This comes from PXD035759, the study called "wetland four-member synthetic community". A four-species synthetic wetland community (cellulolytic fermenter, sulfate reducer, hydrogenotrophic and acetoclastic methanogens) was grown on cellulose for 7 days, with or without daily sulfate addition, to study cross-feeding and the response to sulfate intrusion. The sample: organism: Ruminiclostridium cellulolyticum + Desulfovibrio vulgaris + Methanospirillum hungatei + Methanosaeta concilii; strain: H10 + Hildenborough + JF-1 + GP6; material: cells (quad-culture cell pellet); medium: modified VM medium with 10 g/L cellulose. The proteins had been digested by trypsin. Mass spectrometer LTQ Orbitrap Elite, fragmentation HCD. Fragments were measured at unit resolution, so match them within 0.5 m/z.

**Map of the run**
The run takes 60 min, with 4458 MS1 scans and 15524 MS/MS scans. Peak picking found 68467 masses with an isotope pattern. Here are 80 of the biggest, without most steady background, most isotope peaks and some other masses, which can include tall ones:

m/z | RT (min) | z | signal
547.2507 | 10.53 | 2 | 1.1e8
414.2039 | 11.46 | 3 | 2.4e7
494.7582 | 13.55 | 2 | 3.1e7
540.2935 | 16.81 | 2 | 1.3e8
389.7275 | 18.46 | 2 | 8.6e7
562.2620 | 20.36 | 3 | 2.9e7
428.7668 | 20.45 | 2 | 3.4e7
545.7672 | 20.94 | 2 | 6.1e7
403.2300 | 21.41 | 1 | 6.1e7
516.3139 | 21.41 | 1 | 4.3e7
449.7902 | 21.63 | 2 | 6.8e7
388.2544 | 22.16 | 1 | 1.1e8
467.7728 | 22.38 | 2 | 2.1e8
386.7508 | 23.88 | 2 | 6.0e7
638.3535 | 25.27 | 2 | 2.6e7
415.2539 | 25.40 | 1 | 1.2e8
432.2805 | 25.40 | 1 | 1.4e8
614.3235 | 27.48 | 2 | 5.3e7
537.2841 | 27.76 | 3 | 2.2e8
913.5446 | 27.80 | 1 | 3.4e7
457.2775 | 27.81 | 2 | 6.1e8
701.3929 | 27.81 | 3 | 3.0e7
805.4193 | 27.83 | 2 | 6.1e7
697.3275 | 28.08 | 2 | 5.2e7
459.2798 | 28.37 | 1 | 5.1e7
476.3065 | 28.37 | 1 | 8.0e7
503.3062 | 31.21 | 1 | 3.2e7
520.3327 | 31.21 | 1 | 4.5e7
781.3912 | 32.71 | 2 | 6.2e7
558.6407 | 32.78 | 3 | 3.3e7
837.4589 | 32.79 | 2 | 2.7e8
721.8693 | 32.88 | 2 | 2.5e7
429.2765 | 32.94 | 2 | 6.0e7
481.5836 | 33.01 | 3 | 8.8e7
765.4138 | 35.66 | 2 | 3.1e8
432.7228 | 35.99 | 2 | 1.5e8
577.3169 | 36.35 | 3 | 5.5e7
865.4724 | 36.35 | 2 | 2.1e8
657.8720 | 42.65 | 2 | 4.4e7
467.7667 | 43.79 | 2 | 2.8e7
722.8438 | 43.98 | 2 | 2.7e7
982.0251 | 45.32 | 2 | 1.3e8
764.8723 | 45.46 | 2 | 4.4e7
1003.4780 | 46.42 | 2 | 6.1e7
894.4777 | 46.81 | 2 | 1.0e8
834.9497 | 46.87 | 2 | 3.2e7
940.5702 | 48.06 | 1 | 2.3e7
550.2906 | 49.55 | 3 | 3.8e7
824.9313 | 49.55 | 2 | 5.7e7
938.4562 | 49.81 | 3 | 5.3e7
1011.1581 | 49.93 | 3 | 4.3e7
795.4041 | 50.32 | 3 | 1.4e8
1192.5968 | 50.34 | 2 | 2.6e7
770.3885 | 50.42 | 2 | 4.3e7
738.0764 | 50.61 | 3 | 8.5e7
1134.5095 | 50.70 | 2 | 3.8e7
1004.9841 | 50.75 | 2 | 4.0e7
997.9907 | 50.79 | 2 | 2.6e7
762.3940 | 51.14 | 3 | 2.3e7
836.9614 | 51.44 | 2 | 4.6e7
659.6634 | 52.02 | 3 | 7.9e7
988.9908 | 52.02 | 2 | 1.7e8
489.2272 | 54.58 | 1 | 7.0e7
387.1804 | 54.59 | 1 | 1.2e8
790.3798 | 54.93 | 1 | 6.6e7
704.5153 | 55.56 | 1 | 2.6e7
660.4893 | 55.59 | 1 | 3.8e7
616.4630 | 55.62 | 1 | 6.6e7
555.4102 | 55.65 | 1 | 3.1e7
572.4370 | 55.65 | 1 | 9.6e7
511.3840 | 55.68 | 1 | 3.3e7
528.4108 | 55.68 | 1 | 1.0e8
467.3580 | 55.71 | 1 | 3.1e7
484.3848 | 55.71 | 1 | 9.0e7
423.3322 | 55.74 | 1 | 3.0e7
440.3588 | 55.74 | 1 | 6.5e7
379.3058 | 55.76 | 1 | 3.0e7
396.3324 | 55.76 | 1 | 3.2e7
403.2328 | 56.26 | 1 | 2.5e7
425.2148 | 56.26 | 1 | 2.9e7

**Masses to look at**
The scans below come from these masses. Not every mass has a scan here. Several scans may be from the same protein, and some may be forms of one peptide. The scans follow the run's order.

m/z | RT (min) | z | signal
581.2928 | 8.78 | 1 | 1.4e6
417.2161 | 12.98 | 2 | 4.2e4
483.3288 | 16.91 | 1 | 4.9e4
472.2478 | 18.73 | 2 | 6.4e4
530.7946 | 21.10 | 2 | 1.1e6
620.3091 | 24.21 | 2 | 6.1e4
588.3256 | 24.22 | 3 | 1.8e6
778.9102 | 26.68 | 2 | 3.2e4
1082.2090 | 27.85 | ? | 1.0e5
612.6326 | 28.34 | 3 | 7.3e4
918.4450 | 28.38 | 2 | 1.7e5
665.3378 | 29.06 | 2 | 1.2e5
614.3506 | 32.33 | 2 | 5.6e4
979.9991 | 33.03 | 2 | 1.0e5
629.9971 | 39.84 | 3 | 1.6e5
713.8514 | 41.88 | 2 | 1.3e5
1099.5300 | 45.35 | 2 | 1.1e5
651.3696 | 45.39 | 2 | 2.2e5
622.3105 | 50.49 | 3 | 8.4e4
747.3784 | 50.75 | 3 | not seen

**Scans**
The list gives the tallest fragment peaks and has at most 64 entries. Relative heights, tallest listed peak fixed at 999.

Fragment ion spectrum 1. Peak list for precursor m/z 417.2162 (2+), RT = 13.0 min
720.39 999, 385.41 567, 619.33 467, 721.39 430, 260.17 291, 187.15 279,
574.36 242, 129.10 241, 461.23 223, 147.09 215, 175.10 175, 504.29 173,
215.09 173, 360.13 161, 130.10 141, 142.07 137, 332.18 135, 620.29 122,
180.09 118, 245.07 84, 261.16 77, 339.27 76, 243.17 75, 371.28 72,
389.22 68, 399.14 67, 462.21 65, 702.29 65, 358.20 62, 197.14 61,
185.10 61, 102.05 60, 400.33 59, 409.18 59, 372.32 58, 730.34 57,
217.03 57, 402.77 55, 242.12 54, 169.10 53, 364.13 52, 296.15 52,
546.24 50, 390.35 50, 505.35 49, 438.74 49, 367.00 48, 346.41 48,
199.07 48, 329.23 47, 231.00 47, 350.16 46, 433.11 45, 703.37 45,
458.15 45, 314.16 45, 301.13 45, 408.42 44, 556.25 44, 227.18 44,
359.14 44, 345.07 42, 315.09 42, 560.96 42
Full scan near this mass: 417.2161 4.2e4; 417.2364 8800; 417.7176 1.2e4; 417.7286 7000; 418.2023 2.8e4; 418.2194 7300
Fragment ions: y1 147.09; y2 260.17; y3 389.22; y4 504.29; y5 619.33; y6 720.39; b2 215.09; b5 574.36; y1-H2O 129.10; y2-NH3 243.17; y3-H2O 371.28; y6-H2O 702.29; b2-H2O 197.14; b5-H2O 556.25; a2 187.15; a5 546.24; y4+i 505.35; y5+i 620.29; y6+i 721.39
Rank 1: ITDDELK
Confidence: 99%
Other possibilities: -
From: Transcriptional regulator, GntR family (Ccel_0023, B8I3T4)

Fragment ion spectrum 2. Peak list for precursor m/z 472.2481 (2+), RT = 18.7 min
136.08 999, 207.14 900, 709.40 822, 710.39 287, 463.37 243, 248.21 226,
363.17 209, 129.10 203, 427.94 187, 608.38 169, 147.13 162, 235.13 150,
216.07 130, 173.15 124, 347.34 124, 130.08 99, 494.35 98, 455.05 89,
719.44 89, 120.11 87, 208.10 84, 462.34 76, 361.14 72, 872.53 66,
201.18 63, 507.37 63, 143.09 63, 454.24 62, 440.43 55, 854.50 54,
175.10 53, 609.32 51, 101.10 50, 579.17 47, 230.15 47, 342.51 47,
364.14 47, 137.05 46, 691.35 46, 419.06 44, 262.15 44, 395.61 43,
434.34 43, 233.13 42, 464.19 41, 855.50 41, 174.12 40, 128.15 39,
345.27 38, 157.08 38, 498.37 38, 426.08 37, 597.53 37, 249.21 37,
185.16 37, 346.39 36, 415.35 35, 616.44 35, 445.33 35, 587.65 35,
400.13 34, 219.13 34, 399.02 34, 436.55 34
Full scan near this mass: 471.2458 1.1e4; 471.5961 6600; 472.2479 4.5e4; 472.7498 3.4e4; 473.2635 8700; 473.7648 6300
Fragment ions: y1 147.13; y2 248.21; y3 347.34; y4 494.35; y5 608.38; y6 709.40; y7 872.53; b2 235.13; y1-H2O 129.10; y2-H2O 230.15; y6-H2O 691.35; y7-H2O 854.50; y7-H2O(2+) 427.94; a2 207.14; precursor-H2O(2+) 463.37; Imm-F 120.11; Imm-Y 136.08; y5+i 609.32; y6+i 710.39
Rank 1: AYTNFVTK
Confidence: 99%
Other possibilities: -
From: cellulase (Ccel_2162, B8I471)

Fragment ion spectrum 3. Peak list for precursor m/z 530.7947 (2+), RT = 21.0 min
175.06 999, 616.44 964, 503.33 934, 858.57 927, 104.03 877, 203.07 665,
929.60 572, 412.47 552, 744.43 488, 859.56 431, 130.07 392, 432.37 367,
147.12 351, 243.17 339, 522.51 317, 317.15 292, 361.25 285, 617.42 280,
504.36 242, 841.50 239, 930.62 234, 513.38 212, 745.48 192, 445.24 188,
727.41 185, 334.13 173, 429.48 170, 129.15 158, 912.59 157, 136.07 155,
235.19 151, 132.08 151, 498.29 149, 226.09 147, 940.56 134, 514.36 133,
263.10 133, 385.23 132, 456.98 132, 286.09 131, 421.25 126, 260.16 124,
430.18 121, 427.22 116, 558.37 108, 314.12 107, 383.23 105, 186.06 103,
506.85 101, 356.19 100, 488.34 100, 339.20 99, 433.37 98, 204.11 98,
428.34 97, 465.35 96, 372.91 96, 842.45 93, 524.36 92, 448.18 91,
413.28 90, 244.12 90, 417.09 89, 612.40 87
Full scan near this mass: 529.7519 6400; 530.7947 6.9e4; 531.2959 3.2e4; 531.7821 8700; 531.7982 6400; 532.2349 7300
Fragment ions: y1 147.12; y2 260.16; y3 361.25; y4 432.37; y5 503.33; y6 616.44; y7 744.43; y7(2+) 372.91; y8 858.57; y9 929.60; y9(2+) 465.35; b2 203.07; b3 317.15; b4 445.24; b5 558.37; y1-H2O 129.15; y1-NH3 130.07; y7-NH3 727.41; y8-NH3 841.50; b4-H2O 427.22; a2 175.06; y2-NH3 or y5-H2O(2+) 243.17; y4+i 433.37; y5+i 504.36; y6+i 617.42; y7+i 745.48; y8-NH3+i 842.45; y8+i 859.56; y9+i 930.62
Rank 1: MANQLAATIK
Confidence: 99%
Other possibilities: -
From: cellulase (Ccel_2162, B8I471)

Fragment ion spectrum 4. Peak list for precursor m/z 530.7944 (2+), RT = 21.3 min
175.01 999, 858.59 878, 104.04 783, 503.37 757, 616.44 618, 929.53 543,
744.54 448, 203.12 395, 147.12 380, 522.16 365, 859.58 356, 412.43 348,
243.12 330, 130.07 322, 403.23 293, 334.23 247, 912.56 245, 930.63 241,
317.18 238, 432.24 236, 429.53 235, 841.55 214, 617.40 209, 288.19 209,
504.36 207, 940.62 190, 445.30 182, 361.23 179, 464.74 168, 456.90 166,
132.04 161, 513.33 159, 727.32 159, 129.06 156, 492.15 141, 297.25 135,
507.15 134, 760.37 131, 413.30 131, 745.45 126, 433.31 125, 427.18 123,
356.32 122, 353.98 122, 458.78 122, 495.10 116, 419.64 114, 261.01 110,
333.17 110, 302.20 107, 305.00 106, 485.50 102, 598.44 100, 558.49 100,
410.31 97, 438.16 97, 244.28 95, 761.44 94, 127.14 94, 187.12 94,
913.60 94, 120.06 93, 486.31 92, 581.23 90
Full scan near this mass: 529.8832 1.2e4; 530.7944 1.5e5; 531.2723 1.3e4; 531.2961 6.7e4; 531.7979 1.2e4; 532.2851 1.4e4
Same precursor as scan 3 and at about the same time. Shared peaks include that scan's y1, y3, y4, y5, y6, y7, y8 and y9.
Fragment ions: y1 147.12; y3 361.23; y4 432.24; y5 503.37; y6 616.44; y7 744.54; y8 858.59; y9 929.53; b2 203.12; b3 317.18; b4 445.30; y1-NH3 130.07; y6-H2O 598.44; y8-NH3 841.55; y9-NH3 912.56; b4-H2O 427.18; a2 175.01; precursor-H2O(2+) 522.16; y5+i 504.36; y6+i 617.40; y7+i 745.45; y8+i 859.58; y9-NH3+i 913.60; y9+i 930.63
Rank 1: MANQLAATIK
Confidence: 99%
Other possibilities: -
From: cellulase (Ccel_2162, B8I471)

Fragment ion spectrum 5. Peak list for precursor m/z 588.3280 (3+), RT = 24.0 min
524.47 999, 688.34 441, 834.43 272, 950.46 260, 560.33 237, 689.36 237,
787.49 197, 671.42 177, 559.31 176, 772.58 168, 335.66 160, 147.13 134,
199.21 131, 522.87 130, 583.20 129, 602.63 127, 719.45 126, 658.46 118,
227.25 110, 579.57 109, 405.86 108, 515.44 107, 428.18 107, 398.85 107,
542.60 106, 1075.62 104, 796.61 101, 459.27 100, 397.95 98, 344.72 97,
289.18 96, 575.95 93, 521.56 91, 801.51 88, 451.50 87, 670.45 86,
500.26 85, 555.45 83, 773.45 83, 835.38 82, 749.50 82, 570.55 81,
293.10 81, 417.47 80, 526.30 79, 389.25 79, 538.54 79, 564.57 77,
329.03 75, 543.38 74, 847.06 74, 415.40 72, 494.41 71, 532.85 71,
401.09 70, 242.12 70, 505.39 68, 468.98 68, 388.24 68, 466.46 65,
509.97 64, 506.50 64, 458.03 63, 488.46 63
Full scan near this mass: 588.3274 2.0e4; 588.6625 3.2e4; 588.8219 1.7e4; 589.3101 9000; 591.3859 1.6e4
Fragment ions: nothing assigned
Rank 1: unknown

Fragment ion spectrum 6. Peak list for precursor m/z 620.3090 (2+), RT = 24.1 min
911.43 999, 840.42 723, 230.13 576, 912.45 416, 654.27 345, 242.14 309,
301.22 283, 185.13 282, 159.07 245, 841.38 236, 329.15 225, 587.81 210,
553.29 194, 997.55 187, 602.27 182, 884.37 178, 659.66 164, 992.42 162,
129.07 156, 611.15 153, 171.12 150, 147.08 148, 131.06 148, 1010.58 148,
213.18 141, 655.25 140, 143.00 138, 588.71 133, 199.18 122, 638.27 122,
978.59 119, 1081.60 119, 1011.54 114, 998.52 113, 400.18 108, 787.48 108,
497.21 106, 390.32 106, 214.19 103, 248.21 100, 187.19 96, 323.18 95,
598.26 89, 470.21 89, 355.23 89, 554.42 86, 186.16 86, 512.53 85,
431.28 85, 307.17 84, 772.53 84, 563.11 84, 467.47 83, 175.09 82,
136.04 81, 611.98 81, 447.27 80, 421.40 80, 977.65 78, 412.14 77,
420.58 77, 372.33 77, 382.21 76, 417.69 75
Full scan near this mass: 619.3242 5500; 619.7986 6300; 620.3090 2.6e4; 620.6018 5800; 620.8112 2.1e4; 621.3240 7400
Fragment ions: y1 175.09; y3 390.32; y4 553.29; y5 654.27; y6 840.42; y6(2+) 420.58; y7 911.43; y8 1010.58; y9 1081.60; b3 230.13; b4 329.15; b5 400.18; y7-H2O(2+) 447.27; b5-H2O 382.21; a2 131.06; a4 301.22; Imm-Y 136.04; y4+i 554.42; y5+i 655.25; y6+i 841.38; y7+i 912.45; y8+i 1011.54
Rank 1: SAAVAWTYSQR
Confidence: 99%
Other possibilities: -
From: HAD-superfamily hydrolase, subfamily IA, variant 1 (Ccel_0012, B8I3S3)

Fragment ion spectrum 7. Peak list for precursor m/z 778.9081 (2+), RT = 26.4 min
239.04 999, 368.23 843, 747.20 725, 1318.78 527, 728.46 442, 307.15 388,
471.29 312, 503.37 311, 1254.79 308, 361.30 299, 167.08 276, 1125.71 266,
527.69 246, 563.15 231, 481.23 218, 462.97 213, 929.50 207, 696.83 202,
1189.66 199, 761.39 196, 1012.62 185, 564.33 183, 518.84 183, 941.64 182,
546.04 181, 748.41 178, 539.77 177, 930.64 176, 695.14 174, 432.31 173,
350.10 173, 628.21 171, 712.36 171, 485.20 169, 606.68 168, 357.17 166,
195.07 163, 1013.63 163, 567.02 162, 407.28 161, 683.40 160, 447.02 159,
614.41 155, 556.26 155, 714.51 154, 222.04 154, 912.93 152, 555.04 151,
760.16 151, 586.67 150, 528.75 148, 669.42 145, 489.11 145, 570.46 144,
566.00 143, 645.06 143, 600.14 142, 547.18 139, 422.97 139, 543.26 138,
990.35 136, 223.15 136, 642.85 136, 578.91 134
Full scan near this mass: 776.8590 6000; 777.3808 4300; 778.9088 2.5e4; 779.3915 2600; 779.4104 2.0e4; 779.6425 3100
Against scan 3, this peptide measures about 496.23 Da heavier. The peaks in common include scan 3's y3, y4, y5 and y9. Shifted by that mass: scan 3's b4 to 941.64 (b8 here).
Fragment ions: y3 361.30; y4 432.31; y5 503.37; y9 929.50; y11 1189.66; y12 1318.78; y13(2+) 728.46; b2 239.04; b3 368.23; b4 481.23; b5 628.21; b8 941.64; b8(2+) 471.29; b10 1125.71; b3-H2O 350.10
Rank 1: THELM[Oxidation]ANQLAATIK
Confidence: 99%
Other possibilities: -
From: cellulase (Ccel_2162, B8I471)

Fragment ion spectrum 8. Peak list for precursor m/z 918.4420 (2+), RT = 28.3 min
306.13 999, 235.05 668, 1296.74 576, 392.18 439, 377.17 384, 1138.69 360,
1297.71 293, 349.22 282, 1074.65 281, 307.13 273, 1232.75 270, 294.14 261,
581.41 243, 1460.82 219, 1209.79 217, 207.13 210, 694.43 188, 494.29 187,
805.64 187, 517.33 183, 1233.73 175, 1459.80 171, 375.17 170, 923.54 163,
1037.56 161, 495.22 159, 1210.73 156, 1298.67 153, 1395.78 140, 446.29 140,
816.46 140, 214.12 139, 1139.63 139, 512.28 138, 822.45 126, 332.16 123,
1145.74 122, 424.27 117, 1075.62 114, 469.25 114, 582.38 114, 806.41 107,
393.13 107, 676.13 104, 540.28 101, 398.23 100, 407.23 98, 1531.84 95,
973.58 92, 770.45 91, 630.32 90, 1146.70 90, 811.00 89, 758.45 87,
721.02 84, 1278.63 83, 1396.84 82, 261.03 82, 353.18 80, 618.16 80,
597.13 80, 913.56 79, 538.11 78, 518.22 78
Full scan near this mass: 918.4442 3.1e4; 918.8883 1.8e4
Fragment ions: y2 294.14; y3 407.23; y4 494.29; y5 581.41; y6 694.43; y7 822.45; y8 923.54; y9 1037.56; y10 1138.69; y11 1209.79; y12 1296.74; y13 1459.80; b2 235.05; b3 306.13; b4 377.17; b5 540.28; b9 913.56; y12-H2O 1278.63; a2 207.13; a4 349.22; a5 512.28; y5+i 582.38; y10+i 1139.63; y11+i 1210.73; y12+i 1297.71
Rank 1: YAAAYSATNTQLSSIM[Oxidation]K
Confidence: 99%
Other possibilities: -
From: SLH domain-containing protein (Ccel_0846, B8I8I8)

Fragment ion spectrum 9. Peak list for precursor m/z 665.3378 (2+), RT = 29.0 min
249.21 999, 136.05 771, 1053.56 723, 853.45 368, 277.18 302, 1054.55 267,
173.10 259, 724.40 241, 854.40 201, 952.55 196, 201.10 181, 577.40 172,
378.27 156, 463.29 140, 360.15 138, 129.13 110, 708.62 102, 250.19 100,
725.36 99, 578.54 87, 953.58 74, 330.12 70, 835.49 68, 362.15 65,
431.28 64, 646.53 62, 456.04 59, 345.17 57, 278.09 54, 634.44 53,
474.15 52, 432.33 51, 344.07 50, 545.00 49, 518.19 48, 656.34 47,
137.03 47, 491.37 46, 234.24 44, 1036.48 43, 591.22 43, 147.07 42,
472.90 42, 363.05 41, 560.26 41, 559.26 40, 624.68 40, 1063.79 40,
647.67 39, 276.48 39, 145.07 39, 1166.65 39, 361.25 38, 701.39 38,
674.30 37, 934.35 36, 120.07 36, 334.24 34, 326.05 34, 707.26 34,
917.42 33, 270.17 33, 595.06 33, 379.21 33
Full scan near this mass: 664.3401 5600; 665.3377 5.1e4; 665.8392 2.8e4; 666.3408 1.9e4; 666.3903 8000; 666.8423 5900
Fragment ions: y1 147.07; y2 234.24; y3 362.15; y4 463.29; y5 577.40; y6 724.40; y7 853.45; y8 952.55; y9 1053.56; b2 277.18; b3 378.27; y1-H2O 129.13; y3-NH3 345.17; y5-H2O 559.26; y5-NH3 560.26; y7-H2O 835.49; y9-NH3 1036.48; b3-H2O 360.15; a2 249.21; precursor-H2O(2+) 656.34; Imm-F 120.07; b3+i 379.21; y5+i 578.54; y6+i 725.36; y7+i 854.40; y8+i 953.58; y9+i 1054.55
Rank 1: YITVEFNTQSK
Confidence: 99%
Other possibilities: -
From: Uncharacterized protein (Ccel_0169, B8I4K3)

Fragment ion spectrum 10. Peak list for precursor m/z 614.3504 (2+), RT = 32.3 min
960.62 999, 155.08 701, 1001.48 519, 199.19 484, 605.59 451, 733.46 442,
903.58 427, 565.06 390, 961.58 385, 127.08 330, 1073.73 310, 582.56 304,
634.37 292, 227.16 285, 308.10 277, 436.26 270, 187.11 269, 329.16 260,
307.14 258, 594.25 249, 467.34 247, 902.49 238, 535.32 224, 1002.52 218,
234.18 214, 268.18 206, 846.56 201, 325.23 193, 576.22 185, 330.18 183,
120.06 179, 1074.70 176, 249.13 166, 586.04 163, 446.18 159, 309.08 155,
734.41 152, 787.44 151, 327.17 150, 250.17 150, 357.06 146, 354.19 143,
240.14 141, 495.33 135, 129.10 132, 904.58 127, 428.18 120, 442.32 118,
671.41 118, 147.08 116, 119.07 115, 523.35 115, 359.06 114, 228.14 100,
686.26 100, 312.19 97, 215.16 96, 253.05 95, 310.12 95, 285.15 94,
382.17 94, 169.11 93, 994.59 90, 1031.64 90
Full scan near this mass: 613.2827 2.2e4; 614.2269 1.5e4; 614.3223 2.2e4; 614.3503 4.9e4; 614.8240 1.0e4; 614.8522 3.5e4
Fragment ions: y1 147.08; y2 234.18; y4 436.26; y5 535.32; y6 634.37; y7 733.46; y8 846.56; y9 903.58; y10 960.62; y11 1073.73; y12(2+) 586.04; b2 155.08; b3 268.18; b4 325.23; b5 382.17; b6 495.33; b11 994.59; y1-H2O 129.10; b4-H2O 307.14; a2 127.08; a3 240.14; a5 354.19; a6 467.34; precursor-H2O(2+) 605.59; y7+i 734.41; y9+i 904.58; y10+i 961.58; y11+i 1074.70
Rank 1: GPLGGIVVVSDSK
Confidence: 99%
Other possibilities: -
From: 33 kDa chaperonin (hslO, B8I894)

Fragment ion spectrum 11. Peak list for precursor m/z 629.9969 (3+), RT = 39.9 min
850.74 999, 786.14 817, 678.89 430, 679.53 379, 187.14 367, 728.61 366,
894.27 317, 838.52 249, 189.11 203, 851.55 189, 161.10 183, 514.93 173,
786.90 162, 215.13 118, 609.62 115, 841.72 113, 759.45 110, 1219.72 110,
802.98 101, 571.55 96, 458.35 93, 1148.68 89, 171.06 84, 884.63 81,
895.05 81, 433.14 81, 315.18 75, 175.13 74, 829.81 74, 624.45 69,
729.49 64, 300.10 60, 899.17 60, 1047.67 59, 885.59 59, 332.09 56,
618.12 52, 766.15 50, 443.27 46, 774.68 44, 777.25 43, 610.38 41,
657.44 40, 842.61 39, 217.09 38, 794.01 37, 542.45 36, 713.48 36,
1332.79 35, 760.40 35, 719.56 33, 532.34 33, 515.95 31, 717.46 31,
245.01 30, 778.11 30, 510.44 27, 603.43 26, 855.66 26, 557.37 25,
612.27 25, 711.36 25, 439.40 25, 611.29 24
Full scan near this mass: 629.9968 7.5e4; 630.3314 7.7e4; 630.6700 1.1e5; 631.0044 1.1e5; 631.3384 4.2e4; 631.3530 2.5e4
Fragment ions: y1 175.13; y7 759.45; y8(2+) 458.35; y9(2+) 514.93; y10(2+) 571.55; y12(2+) 678.89; y13(2+) 728.61; y14(2+) 786.14; y15(2+) 850.74; y16(2+) 894.27; b2 189.11; b4 433.14; b5 532.34; y15-H2O(2+) 841.72; b2-H2O 171.06; a2 161.10; y7+i 760.40
Rank 1: TSEDVTNLLRPTGLTDR
Confidence: 99%
Other possibilities: -
From: Uncharacterized protein (Ccel_3042, B8I902)

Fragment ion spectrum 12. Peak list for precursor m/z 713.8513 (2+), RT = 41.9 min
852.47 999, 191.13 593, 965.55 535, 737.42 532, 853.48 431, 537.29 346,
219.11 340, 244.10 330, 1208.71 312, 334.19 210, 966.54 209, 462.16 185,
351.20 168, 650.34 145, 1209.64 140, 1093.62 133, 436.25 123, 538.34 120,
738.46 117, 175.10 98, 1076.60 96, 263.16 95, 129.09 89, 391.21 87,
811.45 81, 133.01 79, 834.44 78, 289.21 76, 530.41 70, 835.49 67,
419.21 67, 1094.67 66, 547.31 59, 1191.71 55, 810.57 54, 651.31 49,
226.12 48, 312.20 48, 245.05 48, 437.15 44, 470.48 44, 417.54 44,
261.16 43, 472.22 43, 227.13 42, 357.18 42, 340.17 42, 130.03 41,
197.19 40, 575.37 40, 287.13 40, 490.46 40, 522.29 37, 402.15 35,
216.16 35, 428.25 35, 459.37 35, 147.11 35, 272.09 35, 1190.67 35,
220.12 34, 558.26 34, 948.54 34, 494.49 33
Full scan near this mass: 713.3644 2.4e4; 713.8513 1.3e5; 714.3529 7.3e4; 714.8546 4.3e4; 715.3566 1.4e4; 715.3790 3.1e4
Fragment ions: y1 175.10; y2 289.21; y3 436.25; y4 537.29; y5 650.34; y6 737.42; y7 852.47; y8 965.55; y9 1093.62; y10 1208.71; b2 219.11; b3 334.19; b4 462.16; b5 575.37; y2-NH3 272.09; y3-NH3 419.21; y7-H2O 834.44; y8-NH3 948.54; y9-NH3 1076.60; y10-H2O 1190.67; b5-NH3 558.26; a2 191.13; y3+i 437.15; y4+i 538.34; y5+i 651.31; y6+i 738.46; y7+i 853.48; y8+i 966.54; y9+i 1094.67; y10+i 1209.64
Rank 1: AFDQIDSLTFNR
Confidence: 99%
Other possibilities: -
From: Uncharacterized protein (Ccel_3042, B8I902)

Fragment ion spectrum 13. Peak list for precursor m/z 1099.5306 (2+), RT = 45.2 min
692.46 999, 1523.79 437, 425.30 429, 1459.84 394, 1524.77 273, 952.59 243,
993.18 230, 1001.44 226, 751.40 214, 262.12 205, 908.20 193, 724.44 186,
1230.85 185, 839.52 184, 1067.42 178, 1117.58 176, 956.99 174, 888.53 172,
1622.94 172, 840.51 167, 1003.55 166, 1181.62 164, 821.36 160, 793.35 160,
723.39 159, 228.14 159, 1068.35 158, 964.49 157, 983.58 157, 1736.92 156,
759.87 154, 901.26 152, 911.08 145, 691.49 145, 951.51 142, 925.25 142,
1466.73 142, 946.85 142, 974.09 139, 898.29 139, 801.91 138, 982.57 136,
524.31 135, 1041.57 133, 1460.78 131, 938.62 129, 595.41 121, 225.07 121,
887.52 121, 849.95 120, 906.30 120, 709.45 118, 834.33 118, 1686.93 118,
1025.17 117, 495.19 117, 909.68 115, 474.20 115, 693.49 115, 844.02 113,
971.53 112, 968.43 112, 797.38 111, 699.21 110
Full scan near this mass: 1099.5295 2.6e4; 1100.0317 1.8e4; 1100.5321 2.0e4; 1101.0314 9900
Fragment ions: y2 262.12; y3 425.30; y4 524.31; y5 595.41; y6 692.46; y7 839.52; y8 952.59; y10 1181.62; y13 1466.73; y14 1523.79; y15 1686.93; y15(2+) 844.02; y16(2+) 901.26; b9-NH3 887.52; y6+i 693.49; y14+i 1524.77
Rank 1: GLVQNYGGDLNDLM[Oxidation]PAVYSR
Confidence: 99%
Other possibilities: -
From: cellulase (Ccel_2162, B8I471)

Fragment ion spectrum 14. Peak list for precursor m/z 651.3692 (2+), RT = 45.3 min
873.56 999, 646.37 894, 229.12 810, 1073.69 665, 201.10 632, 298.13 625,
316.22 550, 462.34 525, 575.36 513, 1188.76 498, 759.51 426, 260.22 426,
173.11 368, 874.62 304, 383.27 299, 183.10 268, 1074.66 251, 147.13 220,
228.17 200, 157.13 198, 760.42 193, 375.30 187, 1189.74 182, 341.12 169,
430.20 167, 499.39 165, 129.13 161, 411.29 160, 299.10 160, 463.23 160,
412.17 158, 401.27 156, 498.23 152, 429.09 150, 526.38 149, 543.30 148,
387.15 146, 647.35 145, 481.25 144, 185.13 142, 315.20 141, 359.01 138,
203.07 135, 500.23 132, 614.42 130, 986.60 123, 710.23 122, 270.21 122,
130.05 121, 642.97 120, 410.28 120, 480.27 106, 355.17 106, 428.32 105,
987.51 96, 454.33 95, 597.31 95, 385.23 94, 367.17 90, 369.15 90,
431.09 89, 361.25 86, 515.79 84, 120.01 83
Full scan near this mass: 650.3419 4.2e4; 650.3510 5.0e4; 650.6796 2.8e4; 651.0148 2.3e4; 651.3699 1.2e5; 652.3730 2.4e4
Fragment ions: y1 147.13; y2 260.22; y3 375.30; y4 462.34; y5 575.36; y6 646.37; y7 759.51; y8 873.56; y9 986.60; y10 1073.69; y11 1188.76; b2 229.12; b3 316.22; b5 543.30; y1-H2O 129.13; b3-H2O 298.13; b4-H2O 411.29; b5-NH3 526.38; a2 201.10; a4 401.27; y4+i 463.23; y6+i 647.35; y7+i 760.42; y8+i 874.62; y9+i 987.51; y10+i 1074.66; y11+i 1189.74
Rank 1: IDSLNLAISDLK
Confidence: 99%
Other possibilities: -
From: Uncharacterized protein (Ccel_0169, B8I4K3)

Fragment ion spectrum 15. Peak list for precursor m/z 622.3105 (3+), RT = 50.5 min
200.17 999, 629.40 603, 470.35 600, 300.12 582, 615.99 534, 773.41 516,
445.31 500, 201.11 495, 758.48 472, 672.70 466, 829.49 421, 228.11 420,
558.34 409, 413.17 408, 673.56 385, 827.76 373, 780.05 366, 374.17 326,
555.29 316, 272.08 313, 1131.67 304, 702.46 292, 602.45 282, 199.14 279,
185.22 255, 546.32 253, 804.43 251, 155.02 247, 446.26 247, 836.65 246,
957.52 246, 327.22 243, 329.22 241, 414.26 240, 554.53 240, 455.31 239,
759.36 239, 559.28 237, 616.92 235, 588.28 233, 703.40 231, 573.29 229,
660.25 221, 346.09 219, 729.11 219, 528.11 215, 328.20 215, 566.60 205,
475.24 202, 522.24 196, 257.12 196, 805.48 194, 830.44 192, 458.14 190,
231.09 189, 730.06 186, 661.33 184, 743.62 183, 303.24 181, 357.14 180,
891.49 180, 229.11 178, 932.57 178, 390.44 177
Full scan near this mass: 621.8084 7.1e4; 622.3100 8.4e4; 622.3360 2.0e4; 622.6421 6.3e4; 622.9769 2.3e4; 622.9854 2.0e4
Fragment ions: nothing assigned
Rank 1: none found

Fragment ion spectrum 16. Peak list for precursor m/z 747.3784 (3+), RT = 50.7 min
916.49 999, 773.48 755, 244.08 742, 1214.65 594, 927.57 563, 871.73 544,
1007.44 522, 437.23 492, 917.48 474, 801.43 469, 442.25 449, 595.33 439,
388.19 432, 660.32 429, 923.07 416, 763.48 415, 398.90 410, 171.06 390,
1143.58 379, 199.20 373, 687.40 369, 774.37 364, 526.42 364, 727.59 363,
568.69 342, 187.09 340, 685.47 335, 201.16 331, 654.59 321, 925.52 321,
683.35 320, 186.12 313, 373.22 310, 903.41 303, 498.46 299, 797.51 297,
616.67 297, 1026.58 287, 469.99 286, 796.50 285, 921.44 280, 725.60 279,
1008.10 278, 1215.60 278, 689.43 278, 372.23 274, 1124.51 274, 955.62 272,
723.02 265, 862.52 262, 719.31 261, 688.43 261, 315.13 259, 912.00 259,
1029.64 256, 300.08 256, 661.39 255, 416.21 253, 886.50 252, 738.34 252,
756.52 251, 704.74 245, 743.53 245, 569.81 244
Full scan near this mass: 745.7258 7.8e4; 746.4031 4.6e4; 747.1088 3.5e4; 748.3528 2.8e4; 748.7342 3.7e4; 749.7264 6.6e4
Fragment ions: y2 244.08; y3 372.23; y6 687.40; y7 801.43; y8 916.49; y9 1029.64; y10 1143.58; y11 1214.65; y13(2+) 723.02; b2 171.06; b3 300.08; b5 442.25; b7 683.35; b8 796.50; b9 927.57; b10 1026.58; y8+i 917.48; y11+i 1215.60
Rank 1: VAEAAIQLMVANIDNADEQPK
Confidence: 99%
Other possibilities: -
From: Transcriptional regulator, LacI family (Ccel_1438, B8I1W6)

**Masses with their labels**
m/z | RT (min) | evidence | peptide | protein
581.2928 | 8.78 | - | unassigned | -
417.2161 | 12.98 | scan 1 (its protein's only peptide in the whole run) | ITDDELK | Transcriptional regulator, GntR family (B8I3T4) (rests on one peptide)
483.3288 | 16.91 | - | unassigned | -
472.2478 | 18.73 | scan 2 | AYTNFVTK | cellulase (B8I471)
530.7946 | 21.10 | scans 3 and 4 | MANQLAATIK | cellulase (B8I471)
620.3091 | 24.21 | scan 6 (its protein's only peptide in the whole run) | SAAVAWTYSQR | HAD-superfamily hydrolase, subfamily IA, variant 1 (B8I3S3) (rests on one peptide)
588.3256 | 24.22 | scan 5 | unassigned | -
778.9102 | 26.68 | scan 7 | THELM[Oxidation]ANQLAATIK | cellulase (B8I471)
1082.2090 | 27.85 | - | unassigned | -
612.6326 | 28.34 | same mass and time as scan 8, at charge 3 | YAAAYSATNTQLSSIM[Oxidation]K | SLH domain-containing protein (B8I8I8)
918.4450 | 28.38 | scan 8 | YAAAYSATNTQLSSIM[Oxidation]K | SLH domain-containing protein (B8I8I8)
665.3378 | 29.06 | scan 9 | YITVEFNTQSK | Uncharacterized protein (B8I4K3)
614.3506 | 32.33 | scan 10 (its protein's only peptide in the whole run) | GPLGGIVVVSDSK | hslO (rests on one peptide)
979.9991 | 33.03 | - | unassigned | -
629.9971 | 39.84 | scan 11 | TSEDVTNLLRPTGLTDR | Uncharacterized protein (B8I902)
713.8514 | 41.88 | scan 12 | AFDQIDSLTFNR | Uncharacterized protein (B8I902)
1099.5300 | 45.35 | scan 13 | GLVQNYGGDLNDLM[Oxidation]PAVYSR | cellulase (B8I471)
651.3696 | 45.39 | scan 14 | IDSLNLAISDLK | Uncharacterized protein (B8I4K3)
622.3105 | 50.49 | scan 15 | unassigned | -
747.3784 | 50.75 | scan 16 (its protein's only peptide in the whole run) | VAEAAIQLMVANIDNADEQPK | Transcriptional regulator, LacI family (B8I1W6) (rests on one peptide)

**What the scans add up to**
- Scans 2, 3, 4, 7 and 13: 4 peptides of cellulase (Ccel_2162, B8I471). These scans cover residues 281-300, 342-349 and 418-431 of its 436 residues.
- Scans 9 and 14: 2 peptides of Uncharacterized protein (Ccel_0169, B8I4K3). These scans cover residues 66-77 and 210-220 of its 231 residues.
- Scans 11 and 12: 2 peptides of Uncharacterized protein (Ccel_3042, B8I902). These scans cover residues 30-41 and 102-118 of its 120 residues.